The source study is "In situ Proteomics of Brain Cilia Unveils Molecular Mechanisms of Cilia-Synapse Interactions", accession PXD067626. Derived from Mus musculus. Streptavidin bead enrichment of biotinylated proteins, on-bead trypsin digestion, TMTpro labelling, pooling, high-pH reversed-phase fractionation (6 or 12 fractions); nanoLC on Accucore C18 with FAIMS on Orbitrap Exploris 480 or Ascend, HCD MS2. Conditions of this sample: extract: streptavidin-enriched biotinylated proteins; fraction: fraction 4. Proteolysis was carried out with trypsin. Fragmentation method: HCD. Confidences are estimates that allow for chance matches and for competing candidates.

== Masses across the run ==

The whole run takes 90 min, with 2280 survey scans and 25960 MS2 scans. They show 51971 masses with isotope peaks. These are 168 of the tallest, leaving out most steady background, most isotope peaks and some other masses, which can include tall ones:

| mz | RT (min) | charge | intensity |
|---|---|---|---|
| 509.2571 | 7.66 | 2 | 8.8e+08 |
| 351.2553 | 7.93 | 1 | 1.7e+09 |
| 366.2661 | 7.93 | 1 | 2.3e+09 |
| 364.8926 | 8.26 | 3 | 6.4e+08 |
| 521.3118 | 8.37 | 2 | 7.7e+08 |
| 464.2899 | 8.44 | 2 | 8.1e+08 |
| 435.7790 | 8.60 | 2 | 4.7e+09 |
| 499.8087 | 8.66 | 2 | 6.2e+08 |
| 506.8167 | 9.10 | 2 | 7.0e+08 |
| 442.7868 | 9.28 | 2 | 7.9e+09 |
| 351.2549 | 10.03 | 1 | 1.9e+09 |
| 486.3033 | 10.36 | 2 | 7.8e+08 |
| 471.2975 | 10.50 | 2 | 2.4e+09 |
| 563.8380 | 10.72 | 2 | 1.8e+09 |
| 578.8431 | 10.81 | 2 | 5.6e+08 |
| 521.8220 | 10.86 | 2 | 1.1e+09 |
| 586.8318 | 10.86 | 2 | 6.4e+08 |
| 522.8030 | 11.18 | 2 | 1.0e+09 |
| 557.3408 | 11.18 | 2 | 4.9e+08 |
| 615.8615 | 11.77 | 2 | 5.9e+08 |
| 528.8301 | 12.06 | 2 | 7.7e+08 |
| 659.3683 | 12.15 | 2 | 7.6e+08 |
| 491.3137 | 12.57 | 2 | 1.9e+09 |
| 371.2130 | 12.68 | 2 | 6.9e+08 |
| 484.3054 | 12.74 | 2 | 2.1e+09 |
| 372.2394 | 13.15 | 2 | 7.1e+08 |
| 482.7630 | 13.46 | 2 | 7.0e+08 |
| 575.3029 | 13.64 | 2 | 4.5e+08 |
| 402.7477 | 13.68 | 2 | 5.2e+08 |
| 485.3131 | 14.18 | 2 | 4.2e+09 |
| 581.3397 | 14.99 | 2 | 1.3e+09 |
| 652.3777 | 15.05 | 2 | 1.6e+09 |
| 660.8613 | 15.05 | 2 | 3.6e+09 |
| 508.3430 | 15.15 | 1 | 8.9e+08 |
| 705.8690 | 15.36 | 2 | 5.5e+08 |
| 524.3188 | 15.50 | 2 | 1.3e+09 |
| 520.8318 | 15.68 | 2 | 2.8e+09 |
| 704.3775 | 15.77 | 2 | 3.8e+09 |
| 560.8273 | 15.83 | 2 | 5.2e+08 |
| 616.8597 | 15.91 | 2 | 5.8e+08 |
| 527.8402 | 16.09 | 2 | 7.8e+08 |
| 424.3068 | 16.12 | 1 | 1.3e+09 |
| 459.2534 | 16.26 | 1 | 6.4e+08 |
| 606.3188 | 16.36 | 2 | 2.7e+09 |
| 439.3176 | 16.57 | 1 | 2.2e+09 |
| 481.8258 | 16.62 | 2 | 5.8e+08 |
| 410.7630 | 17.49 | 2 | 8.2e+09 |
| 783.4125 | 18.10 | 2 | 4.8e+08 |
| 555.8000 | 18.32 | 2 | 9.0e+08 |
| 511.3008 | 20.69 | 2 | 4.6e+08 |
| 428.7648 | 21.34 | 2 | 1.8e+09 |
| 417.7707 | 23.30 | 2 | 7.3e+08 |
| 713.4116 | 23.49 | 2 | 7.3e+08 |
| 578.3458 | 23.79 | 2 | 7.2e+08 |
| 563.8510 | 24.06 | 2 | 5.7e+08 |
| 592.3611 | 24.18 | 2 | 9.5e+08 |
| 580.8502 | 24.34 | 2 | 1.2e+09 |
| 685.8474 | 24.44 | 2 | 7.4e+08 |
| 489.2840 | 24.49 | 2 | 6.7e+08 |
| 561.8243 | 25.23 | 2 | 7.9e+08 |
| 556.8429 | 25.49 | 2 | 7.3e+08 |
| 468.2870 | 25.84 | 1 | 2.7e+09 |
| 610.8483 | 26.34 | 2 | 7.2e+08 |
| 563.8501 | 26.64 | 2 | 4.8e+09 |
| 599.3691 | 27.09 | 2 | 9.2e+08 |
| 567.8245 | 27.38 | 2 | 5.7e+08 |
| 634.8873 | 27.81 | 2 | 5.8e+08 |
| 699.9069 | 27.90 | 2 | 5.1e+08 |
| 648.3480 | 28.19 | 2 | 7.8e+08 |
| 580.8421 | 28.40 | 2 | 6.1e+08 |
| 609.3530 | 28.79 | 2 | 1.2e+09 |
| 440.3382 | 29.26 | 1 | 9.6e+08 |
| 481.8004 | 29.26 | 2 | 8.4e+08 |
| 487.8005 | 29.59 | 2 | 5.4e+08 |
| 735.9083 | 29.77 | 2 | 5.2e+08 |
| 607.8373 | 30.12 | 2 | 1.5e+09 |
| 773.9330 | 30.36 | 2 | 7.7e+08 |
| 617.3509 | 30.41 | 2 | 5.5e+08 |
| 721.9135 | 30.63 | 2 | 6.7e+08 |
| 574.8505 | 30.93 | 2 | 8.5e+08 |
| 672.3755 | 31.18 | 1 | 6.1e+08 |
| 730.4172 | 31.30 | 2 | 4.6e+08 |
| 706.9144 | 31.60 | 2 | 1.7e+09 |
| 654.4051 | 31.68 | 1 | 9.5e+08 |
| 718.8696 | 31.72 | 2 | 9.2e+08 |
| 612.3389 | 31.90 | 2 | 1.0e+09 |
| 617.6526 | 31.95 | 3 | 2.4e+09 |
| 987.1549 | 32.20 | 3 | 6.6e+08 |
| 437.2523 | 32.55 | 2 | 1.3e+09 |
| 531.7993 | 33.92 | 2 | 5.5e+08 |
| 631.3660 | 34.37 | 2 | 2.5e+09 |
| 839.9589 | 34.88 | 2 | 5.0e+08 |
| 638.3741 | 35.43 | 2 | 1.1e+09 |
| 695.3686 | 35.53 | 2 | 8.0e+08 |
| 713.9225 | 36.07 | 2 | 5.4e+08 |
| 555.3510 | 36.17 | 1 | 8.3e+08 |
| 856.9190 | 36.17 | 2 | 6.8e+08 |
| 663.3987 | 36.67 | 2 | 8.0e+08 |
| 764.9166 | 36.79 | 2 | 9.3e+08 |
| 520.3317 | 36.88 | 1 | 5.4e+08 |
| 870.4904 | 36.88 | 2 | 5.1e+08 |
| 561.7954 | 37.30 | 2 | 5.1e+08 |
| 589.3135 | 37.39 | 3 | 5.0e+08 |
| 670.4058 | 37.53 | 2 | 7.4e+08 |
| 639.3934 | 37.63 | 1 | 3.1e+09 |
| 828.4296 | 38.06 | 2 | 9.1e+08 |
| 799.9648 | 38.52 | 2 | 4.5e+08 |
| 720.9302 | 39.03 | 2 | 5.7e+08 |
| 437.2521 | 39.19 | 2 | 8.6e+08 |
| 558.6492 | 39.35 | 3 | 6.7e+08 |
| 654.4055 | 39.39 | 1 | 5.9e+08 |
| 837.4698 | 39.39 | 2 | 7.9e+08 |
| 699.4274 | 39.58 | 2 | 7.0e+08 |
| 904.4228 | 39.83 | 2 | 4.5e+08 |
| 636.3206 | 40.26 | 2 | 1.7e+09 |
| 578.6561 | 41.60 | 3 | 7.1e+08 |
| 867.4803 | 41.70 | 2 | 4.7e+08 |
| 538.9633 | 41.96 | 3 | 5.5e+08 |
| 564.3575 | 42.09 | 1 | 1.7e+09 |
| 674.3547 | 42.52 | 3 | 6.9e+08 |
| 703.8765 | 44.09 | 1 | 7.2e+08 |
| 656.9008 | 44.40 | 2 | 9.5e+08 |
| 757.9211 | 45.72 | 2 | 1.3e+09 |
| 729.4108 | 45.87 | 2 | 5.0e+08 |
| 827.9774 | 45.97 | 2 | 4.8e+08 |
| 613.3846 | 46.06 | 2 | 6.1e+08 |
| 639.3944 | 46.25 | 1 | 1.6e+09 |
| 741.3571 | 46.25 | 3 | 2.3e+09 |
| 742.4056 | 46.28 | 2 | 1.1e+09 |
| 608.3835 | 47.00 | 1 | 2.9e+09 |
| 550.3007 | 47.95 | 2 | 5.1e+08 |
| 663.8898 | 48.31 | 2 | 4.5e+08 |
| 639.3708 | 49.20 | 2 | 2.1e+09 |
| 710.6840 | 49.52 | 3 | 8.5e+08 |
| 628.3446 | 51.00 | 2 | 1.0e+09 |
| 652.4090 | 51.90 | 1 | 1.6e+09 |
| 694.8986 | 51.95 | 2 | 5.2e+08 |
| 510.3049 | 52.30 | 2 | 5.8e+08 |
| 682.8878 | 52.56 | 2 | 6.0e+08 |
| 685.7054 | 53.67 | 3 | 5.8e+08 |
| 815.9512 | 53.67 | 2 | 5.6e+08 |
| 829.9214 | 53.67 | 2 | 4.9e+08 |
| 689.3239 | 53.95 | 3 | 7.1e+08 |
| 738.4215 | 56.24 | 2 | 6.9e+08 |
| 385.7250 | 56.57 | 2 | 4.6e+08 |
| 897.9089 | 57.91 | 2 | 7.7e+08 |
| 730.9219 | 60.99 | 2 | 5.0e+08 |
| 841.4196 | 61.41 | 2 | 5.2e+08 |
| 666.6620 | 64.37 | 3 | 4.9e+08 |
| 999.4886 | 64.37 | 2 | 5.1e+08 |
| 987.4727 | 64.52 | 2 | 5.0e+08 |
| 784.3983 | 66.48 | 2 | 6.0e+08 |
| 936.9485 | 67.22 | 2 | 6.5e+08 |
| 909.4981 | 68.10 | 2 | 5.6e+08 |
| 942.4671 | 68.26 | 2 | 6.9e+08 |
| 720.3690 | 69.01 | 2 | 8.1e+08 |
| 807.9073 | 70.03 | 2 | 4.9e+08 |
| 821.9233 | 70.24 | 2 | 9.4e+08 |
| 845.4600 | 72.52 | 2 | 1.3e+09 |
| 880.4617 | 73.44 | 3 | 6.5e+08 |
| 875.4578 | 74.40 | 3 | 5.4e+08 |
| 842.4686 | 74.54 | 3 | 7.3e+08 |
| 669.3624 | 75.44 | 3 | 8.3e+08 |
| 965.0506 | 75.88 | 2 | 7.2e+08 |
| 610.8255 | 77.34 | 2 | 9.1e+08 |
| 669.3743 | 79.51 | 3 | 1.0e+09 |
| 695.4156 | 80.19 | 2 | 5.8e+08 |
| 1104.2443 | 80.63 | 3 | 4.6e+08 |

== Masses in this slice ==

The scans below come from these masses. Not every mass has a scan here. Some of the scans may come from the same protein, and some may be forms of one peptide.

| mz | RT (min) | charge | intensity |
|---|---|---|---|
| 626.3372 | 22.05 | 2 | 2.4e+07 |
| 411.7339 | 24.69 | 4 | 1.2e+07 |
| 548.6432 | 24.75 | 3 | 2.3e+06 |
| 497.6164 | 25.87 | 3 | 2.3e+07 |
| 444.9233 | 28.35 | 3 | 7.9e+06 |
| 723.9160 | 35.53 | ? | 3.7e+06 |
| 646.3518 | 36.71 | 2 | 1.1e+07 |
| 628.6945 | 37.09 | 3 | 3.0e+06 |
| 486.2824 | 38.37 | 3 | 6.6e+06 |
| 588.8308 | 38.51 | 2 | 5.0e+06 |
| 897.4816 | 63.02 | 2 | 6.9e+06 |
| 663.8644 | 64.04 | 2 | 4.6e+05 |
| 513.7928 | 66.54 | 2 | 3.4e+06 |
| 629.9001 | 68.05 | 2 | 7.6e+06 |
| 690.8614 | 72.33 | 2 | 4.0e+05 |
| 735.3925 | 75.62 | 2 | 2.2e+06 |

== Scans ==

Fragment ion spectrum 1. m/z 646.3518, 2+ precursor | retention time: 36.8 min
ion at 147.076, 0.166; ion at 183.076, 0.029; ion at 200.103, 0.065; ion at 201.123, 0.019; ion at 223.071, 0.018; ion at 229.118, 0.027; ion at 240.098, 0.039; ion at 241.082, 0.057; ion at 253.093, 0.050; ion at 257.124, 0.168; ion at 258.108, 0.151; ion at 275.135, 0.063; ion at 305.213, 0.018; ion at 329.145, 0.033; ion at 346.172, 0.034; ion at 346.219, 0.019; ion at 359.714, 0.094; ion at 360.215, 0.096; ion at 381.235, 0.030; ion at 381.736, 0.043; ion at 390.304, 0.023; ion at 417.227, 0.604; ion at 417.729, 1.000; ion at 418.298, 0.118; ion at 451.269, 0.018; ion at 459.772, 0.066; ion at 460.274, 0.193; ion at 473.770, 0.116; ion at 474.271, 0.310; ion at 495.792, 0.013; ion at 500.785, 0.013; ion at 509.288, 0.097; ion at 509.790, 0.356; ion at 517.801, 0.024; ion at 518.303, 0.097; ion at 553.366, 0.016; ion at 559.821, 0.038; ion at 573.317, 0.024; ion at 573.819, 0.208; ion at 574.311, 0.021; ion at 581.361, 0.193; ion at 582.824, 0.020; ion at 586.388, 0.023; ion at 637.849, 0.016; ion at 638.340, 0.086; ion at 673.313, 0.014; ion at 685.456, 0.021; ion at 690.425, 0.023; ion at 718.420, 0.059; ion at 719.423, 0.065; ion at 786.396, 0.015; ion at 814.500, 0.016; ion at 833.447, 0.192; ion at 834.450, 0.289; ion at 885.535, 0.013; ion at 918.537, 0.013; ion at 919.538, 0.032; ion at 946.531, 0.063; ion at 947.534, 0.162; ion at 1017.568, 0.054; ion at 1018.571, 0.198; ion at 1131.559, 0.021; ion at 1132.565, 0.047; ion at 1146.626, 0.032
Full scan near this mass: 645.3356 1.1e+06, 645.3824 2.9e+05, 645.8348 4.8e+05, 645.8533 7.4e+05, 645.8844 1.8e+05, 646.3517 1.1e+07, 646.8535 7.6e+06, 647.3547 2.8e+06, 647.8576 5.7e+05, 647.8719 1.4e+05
Annotated peaks: y_1 at 147.076, y_2 at 275.135, y_3 at 346.172, b_1 at 418.298, b_2 at 581.361, b_3 at 718.420, b_4 at 833.447, b_4^2 at 417.227, b_5 at 946.531, b_5^2 at 473.770, b_6 at 1017.568, b_6^2 at 509.288, b_7^2 at 573.317, y_2-18 at 257.124, y_2-17 at 258.108, y_3-17 at 329.145, a_1 at 390.304, a_2 at 553.366, a_3 at 690.425, a_5 at 918.537, whole tag at 305.213
Proposed sequence: [+304.2071]-LYHDIAQQ
Confidence: 99%
Source protein: Eukaryotic translation initiation factor 3 subunit A (Eif3a, P23116)

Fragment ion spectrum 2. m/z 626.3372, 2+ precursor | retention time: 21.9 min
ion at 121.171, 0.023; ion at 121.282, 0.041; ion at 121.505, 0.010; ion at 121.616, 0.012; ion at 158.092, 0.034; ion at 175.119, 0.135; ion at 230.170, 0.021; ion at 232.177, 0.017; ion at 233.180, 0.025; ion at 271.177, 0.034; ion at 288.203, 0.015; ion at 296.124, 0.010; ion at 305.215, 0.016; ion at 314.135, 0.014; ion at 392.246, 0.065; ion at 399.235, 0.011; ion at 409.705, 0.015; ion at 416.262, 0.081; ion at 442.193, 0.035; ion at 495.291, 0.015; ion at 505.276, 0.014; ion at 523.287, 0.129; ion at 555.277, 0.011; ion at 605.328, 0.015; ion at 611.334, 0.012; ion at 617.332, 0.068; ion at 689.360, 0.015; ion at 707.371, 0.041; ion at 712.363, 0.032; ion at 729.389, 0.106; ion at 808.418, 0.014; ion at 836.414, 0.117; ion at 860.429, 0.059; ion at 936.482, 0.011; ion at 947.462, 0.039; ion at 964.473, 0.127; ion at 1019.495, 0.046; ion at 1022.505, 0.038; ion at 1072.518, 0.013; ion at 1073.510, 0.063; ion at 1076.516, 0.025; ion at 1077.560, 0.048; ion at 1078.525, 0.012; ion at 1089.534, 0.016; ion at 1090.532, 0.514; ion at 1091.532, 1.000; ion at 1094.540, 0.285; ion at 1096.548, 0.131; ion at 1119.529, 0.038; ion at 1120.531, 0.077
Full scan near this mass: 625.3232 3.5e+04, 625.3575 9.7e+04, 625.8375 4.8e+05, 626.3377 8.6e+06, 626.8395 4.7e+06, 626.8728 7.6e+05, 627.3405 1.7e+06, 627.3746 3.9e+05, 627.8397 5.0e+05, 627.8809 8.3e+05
Annotated peaks: y_1 at 175.119, y_2 at 288.203, y_3 at 416.262, y_6 at 729.389, y_7 at 860.429, b_1 at 392.246, b_2 at 523.287, b_4 at 707.371, b_5 at 836.414, b_6 at 964.473, b_7 at 1077.560, y_1-17 at 158.092, y_2-17 at 271.177, y_3-17 at 399.235, y_6-17 at 712.363, b_2-18 at 505.276, b_4-18 at 689.360, a_2 at 495.291, a_5 at 808.418, a_6 at 936.482, precursor-18^2 at 617.332, int(PSE-18) at 296.124, int(PSE) at 314.135, int(PSEQ) at 442.193, int(PSEQI) at 555.277, whole tag at 305.215
Proposed sequence: [+304.2071]-SMPSEQIR
Confidence: 99%
Source protein: Eukaryotic translation initiation factor 3 subunit A (Eif3a, P23116)

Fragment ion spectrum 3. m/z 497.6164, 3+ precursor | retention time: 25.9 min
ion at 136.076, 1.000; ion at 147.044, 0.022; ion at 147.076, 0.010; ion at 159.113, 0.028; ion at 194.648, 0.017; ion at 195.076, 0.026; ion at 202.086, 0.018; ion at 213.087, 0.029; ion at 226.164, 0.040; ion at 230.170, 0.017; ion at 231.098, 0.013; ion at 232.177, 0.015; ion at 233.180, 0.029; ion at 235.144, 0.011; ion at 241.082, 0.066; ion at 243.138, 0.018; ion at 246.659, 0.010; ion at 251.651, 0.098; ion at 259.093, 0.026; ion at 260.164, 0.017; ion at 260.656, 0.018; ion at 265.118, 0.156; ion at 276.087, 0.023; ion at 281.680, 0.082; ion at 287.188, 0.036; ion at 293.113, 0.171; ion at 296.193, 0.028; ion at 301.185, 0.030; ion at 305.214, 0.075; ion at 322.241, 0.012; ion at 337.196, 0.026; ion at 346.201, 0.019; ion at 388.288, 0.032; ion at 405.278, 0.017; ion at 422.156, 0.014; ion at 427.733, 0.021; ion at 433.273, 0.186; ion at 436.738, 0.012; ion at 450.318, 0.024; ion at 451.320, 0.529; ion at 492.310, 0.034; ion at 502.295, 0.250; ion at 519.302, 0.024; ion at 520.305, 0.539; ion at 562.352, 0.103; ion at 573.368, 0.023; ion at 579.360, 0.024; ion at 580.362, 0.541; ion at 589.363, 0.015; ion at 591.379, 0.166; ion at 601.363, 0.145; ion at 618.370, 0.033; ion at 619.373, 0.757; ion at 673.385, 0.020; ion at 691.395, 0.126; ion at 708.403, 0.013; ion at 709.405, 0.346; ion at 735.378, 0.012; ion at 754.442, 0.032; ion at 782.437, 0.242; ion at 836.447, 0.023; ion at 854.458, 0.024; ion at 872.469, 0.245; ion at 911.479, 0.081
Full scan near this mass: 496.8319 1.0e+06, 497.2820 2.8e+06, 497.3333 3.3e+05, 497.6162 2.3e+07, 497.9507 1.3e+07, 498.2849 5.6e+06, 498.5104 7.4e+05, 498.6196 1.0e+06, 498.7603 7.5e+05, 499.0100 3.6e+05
Annotated peaks: y_1 at 451.320, y_1^2 at 226.164, y_2 at 580.362, y_3 at 709.405, y_4 at 872.469, y_4^2 at 436.738, b_1 at 433.273, b_2 at 520.305, b_3 at 619.373, b_4 at 782.437, b_5 at 911.479, y_2-18 at 562.352, y_2-18^2 at 281.680, y_3-18 at 691.395, y_3-18^2 at 346.201, y_4-18 at 854.458, y_4-18^2 at 427.733, b_2-18 at 502.295, b_3-18 at 601.363, a_1 at 405.278, a_2 at 492.310, a_3 at 591.379, a_4 at 754.442, int(EE-28) at 231.098, int(EE-18) at 241.082, int(EE) at 259.093, int(YE-28) at 265.118, int(YE) at 293.113, int(YEE) at 422.156, immonium Y at 136.076, whole tag at 305.214
Proposed sequence: [+304.2071]-QSVYEEK[+304.2071]
Confidence: 99%
Source protein: Eukaryotic translation initiation factor 3 subunit A (Eif3a, P23116)

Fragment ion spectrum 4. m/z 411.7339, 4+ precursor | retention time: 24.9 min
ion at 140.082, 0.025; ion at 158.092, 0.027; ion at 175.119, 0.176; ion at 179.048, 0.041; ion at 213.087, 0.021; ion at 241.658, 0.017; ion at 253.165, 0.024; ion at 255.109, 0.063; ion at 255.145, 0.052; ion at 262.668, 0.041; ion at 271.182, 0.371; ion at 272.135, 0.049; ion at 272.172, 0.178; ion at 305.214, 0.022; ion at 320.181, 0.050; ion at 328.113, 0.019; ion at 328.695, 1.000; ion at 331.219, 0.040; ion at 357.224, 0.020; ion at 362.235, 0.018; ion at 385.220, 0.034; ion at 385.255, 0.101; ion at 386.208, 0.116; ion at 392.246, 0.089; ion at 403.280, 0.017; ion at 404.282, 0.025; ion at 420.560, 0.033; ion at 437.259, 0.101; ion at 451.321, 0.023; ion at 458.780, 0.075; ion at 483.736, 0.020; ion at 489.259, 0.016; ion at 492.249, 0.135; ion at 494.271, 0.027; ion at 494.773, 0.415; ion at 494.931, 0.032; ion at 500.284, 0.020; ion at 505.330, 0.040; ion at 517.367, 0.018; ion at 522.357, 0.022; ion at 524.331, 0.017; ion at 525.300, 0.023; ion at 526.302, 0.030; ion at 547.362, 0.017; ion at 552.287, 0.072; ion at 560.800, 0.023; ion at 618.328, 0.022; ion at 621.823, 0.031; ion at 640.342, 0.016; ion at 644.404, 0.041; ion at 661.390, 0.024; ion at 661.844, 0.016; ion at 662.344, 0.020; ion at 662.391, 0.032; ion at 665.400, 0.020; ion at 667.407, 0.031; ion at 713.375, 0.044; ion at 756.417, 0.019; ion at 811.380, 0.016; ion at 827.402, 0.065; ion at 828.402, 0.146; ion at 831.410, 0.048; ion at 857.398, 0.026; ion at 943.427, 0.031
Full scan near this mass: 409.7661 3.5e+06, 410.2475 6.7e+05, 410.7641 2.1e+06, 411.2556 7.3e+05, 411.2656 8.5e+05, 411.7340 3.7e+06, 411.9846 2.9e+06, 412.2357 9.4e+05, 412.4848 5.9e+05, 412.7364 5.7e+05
Annotated peaks: y_1 at 175.119, y_2 at 272.172, y_3 at 385.255, y_4^2 at 271.182, y_5^2 at 328.695, y_6^2 at 386.208, y_8^2 at 492.249, b_1 at 392.246, b_2 at 505.330, b_3^2 at 331.219, b_5^2 at 437.259, b_6^2 at 494.773, b_7^2 at 552.287, b_8^3 at 420.560, y_1-17 at 158.092, y_2-17 at 255.145, y_4-17 at 524.331, y_4-17^2 at 262.668, y_5-17^2 at 320.181, y_8-17^2 at 483.736, y_10-17^2 at 618.328, b_3-17 at 644.404, b_8-17^2 at 621.823, int(PD) at 213.087, int(DR) at 272.135, int(PDD) at 328.113, int(DRI) at 385.220, whole tag at 305.214
Proposed sequence: [+304.2071]-SLRPDDDRIPR
Confidence: 99%
Source protein: Eukaryotic translation initiation factor 3 subunit A (Eif3a, P23116)

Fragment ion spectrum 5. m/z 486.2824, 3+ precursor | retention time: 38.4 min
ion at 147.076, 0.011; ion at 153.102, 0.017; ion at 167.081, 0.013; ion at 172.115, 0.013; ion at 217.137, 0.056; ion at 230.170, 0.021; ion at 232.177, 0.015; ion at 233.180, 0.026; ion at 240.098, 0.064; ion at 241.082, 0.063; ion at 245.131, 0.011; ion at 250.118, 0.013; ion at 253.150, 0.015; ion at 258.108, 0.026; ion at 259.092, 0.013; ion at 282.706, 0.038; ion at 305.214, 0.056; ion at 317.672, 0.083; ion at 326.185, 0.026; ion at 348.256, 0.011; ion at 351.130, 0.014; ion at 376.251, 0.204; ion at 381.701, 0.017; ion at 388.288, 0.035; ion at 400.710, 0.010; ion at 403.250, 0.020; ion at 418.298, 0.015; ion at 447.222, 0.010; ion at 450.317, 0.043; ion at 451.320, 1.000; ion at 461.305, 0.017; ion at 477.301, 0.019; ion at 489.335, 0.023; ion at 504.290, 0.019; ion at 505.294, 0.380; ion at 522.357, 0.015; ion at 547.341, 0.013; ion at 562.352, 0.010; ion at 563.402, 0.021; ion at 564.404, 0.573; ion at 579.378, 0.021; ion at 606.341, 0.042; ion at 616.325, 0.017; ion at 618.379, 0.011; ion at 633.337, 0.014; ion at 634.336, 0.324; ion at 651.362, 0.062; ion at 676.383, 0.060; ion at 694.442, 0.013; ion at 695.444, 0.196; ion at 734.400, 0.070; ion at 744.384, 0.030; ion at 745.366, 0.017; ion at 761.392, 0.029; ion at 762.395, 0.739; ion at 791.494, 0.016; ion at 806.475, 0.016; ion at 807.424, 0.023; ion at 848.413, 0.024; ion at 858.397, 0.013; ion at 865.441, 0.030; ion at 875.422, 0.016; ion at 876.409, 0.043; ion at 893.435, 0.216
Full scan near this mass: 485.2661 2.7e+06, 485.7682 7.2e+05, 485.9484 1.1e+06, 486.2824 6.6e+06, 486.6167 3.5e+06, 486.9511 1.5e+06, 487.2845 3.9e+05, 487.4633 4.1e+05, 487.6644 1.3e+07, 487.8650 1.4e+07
Annotated peaks: y_1 at 451.320, y_2 at 564.404, y_2^2 at 282.706, y_3 at 695.444, b_1 at 376.251, b_2 at 505.294, b_3 at 634.336, b_4 at 762.395, b_5 at 893.435, y_4-17 at 806.475, b_3-18 at 616.325, b_4-18 at 744.384, b_4-17 at 745.366, b_5-18 at 875.422, b_5-17 at 876.409, a_1 at 348.256, a_2 at 477.301, a_3 at 606.341, a_4 at 734.400, a_5 at 865.441, int(ML-28) at 217.137, int(EQ-18) at 240.098, int(EE-18) at 241.082, int(ML) at 245.131, int(EQ) at 258.108, int(EE) at 259.092, whole tag at 305.214
Proposed sequence: [+304.2071]-AEEQMLK[+304.2071]
Confidence: 99%
Source protein: Eukaryotic translation initiation factor 3 subunit A (Eif3a, P23116)

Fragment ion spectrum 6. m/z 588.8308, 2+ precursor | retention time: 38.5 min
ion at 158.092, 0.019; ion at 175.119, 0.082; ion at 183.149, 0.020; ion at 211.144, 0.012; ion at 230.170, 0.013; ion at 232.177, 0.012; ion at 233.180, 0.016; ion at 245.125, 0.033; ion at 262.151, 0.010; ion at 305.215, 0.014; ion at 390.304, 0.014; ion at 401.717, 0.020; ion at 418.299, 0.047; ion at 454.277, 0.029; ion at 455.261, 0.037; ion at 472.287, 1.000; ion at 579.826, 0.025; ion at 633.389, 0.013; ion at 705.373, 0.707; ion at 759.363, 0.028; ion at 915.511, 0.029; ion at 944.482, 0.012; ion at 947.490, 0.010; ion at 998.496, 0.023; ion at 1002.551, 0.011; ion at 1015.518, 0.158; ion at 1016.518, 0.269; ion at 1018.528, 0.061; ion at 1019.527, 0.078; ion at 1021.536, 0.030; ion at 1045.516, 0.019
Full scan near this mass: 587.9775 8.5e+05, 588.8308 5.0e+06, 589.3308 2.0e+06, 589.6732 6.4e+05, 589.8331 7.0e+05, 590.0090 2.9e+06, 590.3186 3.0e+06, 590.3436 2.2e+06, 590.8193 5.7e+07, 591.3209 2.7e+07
Annotated peaks: y_1 at 175.119, y_2 at 262.151, y_4 at 472.287, y_7 at 759.363, b_1 at 418.299, b_4 at 705.373, b_6 at 915.511, b_7 at 1002.551, y_1-17 at 158.092, y_2-17 at 245.125, y_4-18 at 454.277, y_4-17 at 455.261, a_1 at 390.304, precursor-18^2 at 579.826, int(PL-28) at 183.149, int(PL) at 211.144, whole tag at 305.215
Proposed sequence: [+304.2071]-LGDDPLSR
Confidence: 95%
Source protein: Eukaryotic translation initiation factor 3 subunit A (Eif3a, P23116)

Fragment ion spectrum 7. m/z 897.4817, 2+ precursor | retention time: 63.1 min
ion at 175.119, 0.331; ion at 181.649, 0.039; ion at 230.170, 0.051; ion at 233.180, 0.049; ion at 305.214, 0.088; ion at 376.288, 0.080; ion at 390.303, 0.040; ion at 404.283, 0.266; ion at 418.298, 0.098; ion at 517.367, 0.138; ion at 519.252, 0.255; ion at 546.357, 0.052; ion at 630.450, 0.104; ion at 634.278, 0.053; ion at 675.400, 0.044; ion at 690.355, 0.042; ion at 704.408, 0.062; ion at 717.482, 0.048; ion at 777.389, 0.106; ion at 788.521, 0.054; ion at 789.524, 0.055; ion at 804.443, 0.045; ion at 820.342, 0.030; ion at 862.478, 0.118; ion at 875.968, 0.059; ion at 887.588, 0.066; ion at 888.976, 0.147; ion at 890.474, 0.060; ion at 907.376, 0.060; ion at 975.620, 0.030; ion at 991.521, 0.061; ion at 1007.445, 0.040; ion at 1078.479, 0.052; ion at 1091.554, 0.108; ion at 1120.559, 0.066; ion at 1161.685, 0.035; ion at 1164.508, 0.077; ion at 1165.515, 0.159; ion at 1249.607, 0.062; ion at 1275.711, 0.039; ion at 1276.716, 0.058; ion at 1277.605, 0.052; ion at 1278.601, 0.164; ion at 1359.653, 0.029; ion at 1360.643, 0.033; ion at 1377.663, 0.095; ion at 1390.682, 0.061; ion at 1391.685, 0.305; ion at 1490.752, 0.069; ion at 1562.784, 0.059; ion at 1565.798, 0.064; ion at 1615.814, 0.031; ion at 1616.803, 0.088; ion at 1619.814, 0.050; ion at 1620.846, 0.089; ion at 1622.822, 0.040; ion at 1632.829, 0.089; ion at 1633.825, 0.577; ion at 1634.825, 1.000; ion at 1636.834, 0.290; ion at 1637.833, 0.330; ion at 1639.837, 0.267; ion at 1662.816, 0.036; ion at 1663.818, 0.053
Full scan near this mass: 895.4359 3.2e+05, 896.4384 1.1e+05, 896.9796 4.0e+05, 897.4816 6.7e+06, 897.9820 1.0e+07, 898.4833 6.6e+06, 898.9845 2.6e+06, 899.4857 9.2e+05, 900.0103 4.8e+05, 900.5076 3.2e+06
Annotated peaks: y_1 at 175.119, y_4 at 519.252, y_5 at 634.278, y_7 at 820.342, y_8 at 907.376, y_11 at 1164.508, y_12 at 1277.605, y_13 at 1390.682, b_1 at 404.283, b_2 at 517.367, b_3 at 630.450, b_4 at 717.482, b_5 at 788.521, b_6 at 887.588, b_10 at 1275.711, a_1 at 376.288, precursor-17^2 at 888.976, whole tag at 305.214, b_10 M+1 at 1276.716
Proposed sequence: [+304.2071]-VLLSAVSGEDTQDR
Confidence: 99%
Source protein: Eukaryotic translation initiation factor 3 subunit A (Eif3a, P23116)

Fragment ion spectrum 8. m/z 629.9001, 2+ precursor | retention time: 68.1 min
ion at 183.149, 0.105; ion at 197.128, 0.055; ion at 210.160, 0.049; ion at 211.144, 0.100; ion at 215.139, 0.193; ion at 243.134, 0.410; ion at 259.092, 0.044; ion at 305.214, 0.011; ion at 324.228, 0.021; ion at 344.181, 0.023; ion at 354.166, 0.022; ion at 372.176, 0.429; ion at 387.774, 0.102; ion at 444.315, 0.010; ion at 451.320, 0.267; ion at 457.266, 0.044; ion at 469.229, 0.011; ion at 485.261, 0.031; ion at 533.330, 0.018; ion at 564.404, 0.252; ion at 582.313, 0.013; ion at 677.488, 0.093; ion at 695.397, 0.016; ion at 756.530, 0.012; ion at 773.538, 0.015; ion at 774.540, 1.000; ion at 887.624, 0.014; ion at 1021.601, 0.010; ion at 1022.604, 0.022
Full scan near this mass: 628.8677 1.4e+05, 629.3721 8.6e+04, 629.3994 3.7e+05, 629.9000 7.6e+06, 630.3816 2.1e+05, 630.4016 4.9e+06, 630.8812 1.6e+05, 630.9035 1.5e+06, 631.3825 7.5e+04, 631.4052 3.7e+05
Annotated peaks: y_1 at 451.320, y_2 at 564.404, y_3 at 677.488, y_4 at 774.540, y_4^2 at 387.774, y_5 at 887.624, y_5^2 at 444.315, b_2 at 243.134, b_3 at 372.176, b_4 at 485.261, b_5 at 582.313, b_6 at 695.397, y_4-18 at 756.530, b_3-18 at 354.166, a_2 at 215.139, a_3 at 344.181, a_4 at 457.266, int(IP-28) at 183.149, int(IP) at 211.144, int(EE) at 259.092, int(IPL) at 324.228, int(EEIP) at 469.229, whole tag at 305.214
Proposed sequence: LEEIPLIK[+304.2071]
Confidence: 99%
Source protein: Eukaryotic translation initiation factor 3 subunit A (Eif3a, P23116)

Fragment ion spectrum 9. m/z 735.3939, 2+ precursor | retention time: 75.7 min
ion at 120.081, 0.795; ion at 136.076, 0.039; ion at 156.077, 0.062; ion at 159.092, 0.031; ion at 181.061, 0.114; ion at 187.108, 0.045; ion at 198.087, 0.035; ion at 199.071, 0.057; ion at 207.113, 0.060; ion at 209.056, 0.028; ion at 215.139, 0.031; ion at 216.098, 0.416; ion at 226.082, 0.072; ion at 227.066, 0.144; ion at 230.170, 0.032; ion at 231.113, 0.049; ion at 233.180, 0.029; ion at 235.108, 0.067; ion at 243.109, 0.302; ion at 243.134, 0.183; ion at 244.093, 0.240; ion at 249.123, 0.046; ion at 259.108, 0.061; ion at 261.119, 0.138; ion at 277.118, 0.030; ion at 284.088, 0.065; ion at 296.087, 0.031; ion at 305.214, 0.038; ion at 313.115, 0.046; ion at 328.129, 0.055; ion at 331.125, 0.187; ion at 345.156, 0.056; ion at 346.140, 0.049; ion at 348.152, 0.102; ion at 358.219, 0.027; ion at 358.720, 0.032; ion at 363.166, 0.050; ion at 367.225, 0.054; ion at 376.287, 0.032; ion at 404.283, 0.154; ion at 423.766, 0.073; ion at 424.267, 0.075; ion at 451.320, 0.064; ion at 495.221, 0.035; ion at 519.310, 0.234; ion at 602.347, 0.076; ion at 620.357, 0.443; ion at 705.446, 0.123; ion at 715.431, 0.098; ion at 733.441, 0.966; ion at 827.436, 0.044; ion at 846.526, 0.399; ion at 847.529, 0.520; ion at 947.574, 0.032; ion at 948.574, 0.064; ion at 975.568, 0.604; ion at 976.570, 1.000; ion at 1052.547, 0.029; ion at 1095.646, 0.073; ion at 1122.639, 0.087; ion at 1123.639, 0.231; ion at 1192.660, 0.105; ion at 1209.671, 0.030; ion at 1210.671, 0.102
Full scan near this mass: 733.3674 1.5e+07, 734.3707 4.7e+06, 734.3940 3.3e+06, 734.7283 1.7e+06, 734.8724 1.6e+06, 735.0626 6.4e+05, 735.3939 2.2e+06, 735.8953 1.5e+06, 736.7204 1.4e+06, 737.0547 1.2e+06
Annotated peaks: y_2 at 261.119, y_3 at 348.152, y_4 at 495.221, b_1 at 404.283, b_2 at 519.310, b_3 at 620.357, b_4 at 733.441, b_5 at 846.526, b_6 at 975.568, b_7 at 1122.639, b_8 at 1209.671, y_2-18 at 243.109, y_2-17 at 244.093, y_3-17 at 331.125, b_3-18 at 602.347, b_4-18 at 715.431, a_1 at 376.287, a_4 at 705.446, a_6 at 947.574, int(SQ-18) at 198.087, int(FS-28) at 207.113, int(TI) at 215.139, int(SQ) at 216.098, int(FS) at 235.108, int(LE) at 243.134, int(EF-28) at 249.123, int(EF-18) at 259.108, int(EF) at 277.118, int(FSQ-18) at 345.156, int(FSQ) at 363.166, immonium F at 120.081, whole tag at 305.214
Proposed sequence: [+304.2071]-VDTILEFSQN
Confidence: 99%
Source protein: Exportin-1 (Xpo1, Q6P5F9)

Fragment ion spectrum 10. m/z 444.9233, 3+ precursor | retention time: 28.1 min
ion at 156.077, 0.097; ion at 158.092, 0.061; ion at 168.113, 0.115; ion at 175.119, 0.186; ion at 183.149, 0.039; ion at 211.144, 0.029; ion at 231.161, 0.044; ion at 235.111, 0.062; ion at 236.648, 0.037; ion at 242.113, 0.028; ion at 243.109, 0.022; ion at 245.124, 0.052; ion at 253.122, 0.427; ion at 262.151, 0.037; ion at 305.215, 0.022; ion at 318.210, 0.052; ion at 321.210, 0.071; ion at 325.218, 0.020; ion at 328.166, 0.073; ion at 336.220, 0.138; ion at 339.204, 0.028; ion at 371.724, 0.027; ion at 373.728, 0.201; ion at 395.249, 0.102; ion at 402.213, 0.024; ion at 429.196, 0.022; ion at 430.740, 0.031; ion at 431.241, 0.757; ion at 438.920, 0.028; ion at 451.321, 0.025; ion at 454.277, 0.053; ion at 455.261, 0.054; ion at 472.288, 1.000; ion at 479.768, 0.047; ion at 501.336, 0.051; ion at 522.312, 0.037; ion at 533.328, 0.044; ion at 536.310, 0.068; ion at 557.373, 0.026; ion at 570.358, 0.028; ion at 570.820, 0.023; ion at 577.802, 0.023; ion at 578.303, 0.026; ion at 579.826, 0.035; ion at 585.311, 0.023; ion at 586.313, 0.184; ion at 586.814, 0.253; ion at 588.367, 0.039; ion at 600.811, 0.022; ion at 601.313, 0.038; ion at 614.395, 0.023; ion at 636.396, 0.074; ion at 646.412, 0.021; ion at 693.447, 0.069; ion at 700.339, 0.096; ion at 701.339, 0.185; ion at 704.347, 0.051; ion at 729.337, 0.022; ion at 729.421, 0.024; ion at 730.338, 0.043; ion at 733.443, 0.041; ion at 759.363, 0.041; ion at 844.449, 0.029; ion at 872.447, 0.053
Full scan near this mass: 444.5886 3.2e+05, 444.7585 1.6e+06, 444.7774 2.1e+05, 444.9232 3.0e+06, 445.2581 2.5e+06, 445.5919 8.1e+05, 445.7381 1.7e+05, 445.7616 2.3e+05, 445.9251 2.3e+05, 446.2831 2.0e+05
Against scan 6, the neutral mass is about 156.10 Da heavier. Recurring here: scan 6's y_1, y_2, y_4 and y_7.
Annotated peaks: y_1 at 175.119, y_2 at 262.151, y_4 at 472.288, y_4^2 at 236.648, y_7 at 759.363, y_8 at 872.447, b_1^2 at 231.161, b_4^2 at 373.728, b_5^2 at 431.241, b_6^2 at 479.768, b_7^2 at 536.310, b_8^2 at 579.826, y_1-17 at 158.092, y_2-17 at 245.124, y_4-18 at 454.277, y_4-17 at 455.261, b_2-17 at 557.373, b_3-17 at 614.395, b_4-17 at 729.421, b_5-17 at 844.449, b_8-18^2 at 570.820, precursor-18^3 at 438.920, int(PL-28) at 183.149, int(PL) at 211.144, whole tag at 305.215
Proposed sequence: [+304.2071]-RLGDDPLSR
Confidence: 99%
Source protein: Eukaryotic translation initiation factor 3 subunit A (Eif3a, P23116)

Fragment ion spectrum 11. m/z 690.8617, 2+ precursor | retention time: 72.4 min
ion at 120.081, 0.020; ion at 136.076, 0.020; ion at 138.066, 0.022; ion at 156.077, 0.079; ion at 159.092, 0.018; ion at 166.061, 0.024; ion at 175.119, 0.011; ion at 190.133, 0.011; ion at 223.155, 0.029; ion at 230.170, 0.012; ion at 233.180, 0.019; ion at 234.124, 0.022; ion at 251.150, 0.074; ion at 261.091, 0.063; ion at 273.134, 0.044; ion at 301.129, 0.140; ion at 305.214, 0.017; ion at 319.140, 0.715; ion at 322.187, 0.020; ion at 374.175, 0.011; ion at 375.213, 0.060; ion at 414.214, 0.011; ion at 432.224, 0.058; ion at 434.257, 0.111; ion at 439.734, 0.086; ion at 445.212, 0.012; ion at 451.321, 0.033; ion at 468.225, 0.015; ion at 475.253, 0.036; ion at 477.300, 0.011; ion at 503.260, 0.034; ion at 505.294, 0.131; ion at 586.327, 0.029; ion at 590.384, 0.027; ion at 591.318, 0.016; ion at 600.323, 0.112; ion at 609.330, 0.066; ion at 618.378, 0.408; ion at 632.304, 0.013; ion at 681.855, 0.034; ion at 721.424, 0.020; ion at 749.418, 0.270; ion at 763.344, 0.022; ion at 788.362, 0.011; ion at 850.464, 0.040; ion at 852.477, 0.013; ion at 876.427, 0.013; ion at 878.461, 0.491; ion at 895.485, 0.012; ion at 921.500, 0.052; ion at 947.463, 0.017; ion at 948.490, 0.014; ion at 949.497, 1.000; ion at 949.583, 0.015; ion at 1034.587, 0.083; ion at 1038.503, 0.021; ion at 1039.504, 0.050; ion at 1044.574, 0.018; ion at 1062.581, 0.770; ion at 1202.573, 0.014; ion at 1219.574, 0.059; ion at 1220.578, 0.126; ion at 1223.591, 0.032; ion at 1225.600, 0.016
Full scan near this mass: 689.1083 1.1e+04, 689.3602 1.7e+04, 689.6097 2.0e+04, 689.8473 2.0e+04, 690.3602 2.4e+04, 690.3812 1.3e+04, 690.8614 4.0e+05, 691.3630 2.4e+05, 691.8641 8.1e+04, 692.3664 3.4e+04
Annotated peaks: y_2 at 319.140, y_3 at 432.224, y_4 at 503.260, y_5 at 632.304, y_6 at 763.344, y_7 at 876.427, y_8 at 947.463, b_1 at 434.257, b_2 at 505.294, b_3 at 618.378, b_4 at 749.418, b_5 at 878.461, b_6 at 949.497, b_7 at 1062.581, b_8^2 at 600.323, y_2-18 at 301.129, y_3-18 at 414.214, b_7-18 at 1044.574, b_8-18^2 at 591.318, a_2 at 477.300, a_3 at 590.384, a_4 at 721.424, a_5 at 850.464, a_6 at 921.500, a_7 at 1034.587, precursor-18^2 at 681.855, int(LH-28) at 223.155, int(LH) at 251.150, int(ME) at 261.091, int(ALH) at 322.187, int(LME) at 374.175, int(ALME) at 445.212, immonium Y at 136.076, whole tag at 305.214
Proposed sequence: [+304.2071]-EALMEALHY
Confidence: 99%
Source protein: Exportin-1 (Xpo1, Q6P5F9)

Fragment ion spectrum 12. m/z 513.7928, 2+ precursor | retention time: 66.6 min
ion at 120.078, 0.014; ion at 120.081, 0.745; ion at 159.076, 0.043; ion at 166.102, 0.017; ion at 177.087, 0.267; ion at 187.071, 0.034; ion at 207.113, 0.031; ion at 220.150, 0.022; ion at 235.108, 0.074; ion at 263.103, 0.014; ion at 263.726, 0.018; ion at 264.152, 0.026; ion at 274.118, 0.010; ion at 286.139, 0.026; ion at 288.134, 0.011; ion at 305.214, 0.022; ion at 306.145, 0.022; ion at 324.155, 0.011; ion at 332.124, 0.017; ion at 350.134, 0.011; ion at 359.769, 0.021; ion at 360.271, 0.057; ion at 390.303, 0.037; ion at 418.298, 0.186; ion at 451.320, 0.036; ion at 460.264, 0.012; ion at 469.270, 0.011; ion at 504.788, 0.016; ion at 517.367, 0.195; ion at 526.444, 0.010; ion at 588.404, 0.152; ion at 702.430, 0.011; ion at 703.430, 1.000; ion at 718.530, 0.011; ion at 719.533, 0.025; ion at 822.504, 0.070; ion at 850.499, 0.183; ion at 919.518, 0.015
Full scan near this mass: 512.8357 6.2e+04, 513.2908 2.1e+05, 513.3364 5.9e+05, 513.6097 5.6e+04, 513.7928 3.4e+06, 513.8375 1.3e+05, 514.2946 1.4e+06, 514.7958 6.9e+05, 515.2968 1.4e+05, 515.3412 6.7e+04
Annotated peaks: y_2 at 177.087, y_3 at 324.155, b_1 at 418.298, b_2 at 517.367, b_3 at 588.404, b_4 at 703.430, b_5 at 850.499, y_2-18 at 159.076, y_3-18 at 306.145, b_6-18 at 919.518, a_1 at 390.303, a_5 at 822.504, precursor-18^2 at 504.788, int(AD) at 187.071, int(FS-28) at 207.113, int(FS) at 235.108, int(DF) at 263.103, int(VAD) at 286.139, int(DFS-18) at 332.124, int(DFS) at 350.134, immonium F at 120.081, whole tag at 305.214
Proposed sequence: [+304.2071]-IVADFSA
Confidence: 95%
Source protein: GMP synthase [glutamine-hydrolyzing] (Gmps, Q3THK7)

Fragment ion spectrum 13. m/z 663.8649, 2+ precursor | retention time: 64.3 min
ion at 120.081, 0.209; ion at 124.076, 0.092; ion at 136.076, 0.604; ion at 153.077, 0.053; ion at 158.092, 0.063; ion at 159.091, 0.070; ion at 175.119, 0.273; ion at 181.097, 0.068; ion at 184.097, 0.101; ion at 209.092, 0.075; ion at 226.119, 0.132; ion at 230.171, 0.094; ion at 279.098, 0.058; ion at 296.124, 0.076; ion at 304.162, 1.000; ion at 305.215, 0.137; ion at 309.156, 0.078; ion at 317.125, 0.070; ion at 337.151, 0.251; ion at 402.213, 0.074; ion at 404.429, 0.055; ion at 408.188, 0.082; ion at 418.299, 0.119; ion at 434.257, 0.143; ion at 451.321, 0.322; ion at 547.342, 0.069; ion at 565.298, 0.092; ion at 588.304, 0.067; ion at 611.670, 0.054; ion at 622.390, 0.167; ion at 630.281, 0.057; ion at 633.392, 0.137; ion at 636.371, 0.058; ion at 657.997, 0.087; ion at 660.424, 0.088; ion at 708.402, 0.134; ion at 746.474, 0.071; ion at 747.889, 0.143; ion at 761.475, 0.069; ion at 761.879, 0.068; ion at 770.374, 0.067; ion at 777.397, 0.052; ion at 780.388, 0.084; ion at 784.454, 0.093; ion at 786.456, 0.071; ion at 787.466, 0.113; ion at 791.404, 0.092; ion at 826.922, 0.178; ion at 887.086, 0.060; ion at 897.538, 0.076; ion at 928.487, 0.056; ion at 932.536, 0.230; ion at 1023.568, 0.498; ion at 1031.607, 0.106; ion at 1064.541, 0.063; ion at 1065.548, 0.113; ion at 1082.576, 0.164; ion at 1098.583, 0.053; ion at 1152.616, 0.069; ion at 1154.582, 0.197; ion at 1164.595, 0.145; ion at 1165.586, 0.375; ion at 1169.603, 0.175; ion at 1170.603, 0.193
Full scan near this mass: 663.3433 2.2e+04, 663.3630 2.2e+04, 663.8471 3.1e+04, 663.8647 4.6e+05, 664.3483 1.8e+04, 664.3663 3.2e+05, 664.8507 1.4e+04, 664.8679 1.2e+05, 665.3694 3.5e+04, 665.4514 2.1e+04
Annotated peaks: y_1 at 175.119, y_2 at 304.162, y_6 at 780.388, b_1 at 418.299, b_2 at 547.342, b_3 at 660.424, b_4 at 761.475, b_6 at 1023.568, b_7 at 1152.616, y_1-17 at 158.092, immonium F at 120.081, whole tag at 305.215
Proposed sequence: [+304.2071]-IELTFDER
Confidence: 95%
Source protein: Neuropilin and tolloid-like protein 2 (Neto2, Q8BNJ6)

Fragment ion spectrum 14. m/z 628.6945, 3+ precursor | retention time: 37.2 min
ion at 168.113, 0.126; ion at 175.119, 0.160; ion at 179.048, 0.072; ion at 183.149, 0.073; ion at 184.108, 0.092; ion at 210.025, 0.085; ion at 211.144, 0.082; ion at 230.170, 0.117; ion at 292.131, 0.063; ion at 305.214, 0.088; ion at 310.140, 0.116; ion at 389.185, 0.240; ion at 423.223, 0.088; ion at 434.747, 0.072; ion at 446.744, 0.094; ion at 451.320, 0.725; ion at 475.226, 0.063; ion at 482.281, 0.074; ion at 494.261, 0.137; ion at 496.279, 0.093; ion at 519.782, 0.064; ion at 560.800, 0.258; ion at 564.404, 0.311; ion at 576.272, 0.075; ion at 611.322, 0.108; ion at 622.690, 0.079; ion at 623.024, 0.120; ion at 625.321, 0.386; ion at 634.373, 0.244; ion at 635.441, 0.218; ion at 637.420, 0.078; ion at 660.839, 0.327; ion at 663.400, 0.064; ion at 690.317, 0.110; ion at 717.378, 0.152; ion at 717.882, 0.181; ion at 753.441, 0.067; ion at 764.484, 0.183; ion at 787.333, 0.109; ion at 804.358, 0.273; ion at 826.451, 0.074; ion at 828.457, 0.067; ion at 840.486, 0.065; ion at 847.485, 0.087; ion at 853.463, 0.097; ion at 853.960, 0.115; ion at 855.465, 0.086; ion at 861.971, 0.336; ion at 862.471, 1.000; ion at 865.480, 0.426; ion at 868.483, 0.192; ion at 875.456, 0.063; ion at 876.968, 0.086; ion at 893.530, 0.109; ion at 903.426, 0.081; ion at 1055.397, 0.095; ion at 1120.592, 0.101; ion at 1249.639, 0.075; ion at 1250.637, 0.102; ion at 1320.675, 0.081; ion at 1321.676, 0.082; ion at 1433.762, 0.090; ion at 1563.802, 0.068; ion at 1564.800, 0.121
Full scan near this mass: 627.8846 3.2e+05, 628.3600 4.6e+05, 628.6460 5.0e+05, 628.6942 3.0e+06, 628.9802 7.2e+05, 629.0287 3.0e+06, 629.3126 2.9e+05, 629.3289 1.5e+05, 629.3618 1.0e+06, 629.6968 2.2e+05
Annotated peaks: y_1 at 451.320, y_2 at 564.404, y_3 at 635.441, y_4 at 764.484, y_5 at 893.530, b_5^2 at 446.744, b_6^2 at 496.279, b_7 at 1120.592, b_7^2 at 560.800, b_8 at 1249.639, b_8^2 at 625.321, b_9 at 1320.675, b_9^2 at 660.839, b_10 at 1433.762, b_10^2 at 717.378, b_5-17 at 875.456, precursor-18^3 at 622.690, precursor-17^3 at 623.024, whole tag at 305.214, b_10^2 M+1 at 717.882, b_8 M+1 at 1250.637, b_9 M+1 at 1321.676
Proposed sequence: [+304.2071]-RESQSVEEALK[+304.2071]
Confidence: 99%
Source protein: GMP synthase [glutamine-hydrolyzing] (Gmps, Q3THK7)

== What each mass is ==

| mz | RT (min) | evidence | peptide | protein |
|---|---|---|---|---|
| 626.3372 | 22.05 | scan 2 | [+304.2071]-SMPSEQIR | Eif3a |
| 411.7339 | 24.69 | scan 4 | [+304.2071]-SLRPDDDRIPR | Eif3a |
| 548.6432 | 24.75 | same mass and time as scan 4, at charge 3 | [+304.2071]-SLRPDDDRIPR | Eif3a |
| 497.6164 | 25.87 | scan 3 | [+304.2071]-QSVYEEK[+304.2071] | Eif3a |
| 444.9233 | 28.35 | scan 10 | [+304.2071]-RLGDDPLSR | Eif3a |
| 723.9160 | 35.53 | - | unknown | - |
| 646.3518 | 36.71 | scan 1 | [+304.2071]-LYHDIAQQ | Eif3a |
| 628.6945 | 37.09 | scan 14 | [+304.2071]-RESQSVEEALK[+304.2071] | Gmps |
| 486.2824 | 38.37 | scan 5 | [+304.2071]-AEEQMLK[+304.2071] | Eif3a |
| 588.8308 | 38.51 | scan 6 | [+304.2071]-LGDDPLSR | Eif3a |
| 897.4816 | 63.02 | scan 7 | [+304.2071]-VLLSAVSGEDTQDR | Eif3a |
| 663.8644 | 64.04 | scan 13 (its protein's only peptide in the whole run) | [+304.2071]-IELTFDER | Neto2 (rests on one peptide) |
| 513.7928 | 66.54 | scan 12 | [+304.2071]-IVADFSA | Gmps |
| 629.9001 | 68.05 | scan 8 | LEEIPLIK[+304.2071] | Eif3a |
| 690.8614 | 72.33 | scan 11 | [+304.2071]-EALMEALHY | Xpo1 |
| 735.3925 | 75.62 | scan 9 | [+304.2071]-VDTILEFSQN | Xpo1 |

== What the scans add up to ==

- Scans 1, 2, 3, 4, 5, 6, 7, 8 and 10: 9 peptides of Eukaryotic translation initiation factor 3 subunit A (Eif3a, P23116). These scans cover residues 127-140, 173-180, 513-520, 704-711, 769-775, 818-824, 877-885 and 949-959 of its 1344 residues.
- Scans 9 and 11: 2 peptides of Exportin-1 (Xpo1, Q6P5F9). These scans cover residues 63-72 and 345-353 of its 1071 residues.
- Scans 12 and 14: 2 peptides of GMP synthase [glutamine-hydrolyzing] (Gmps, Q3THK7). These scans cover residues 278-288 and 468-474 of its 693 residues.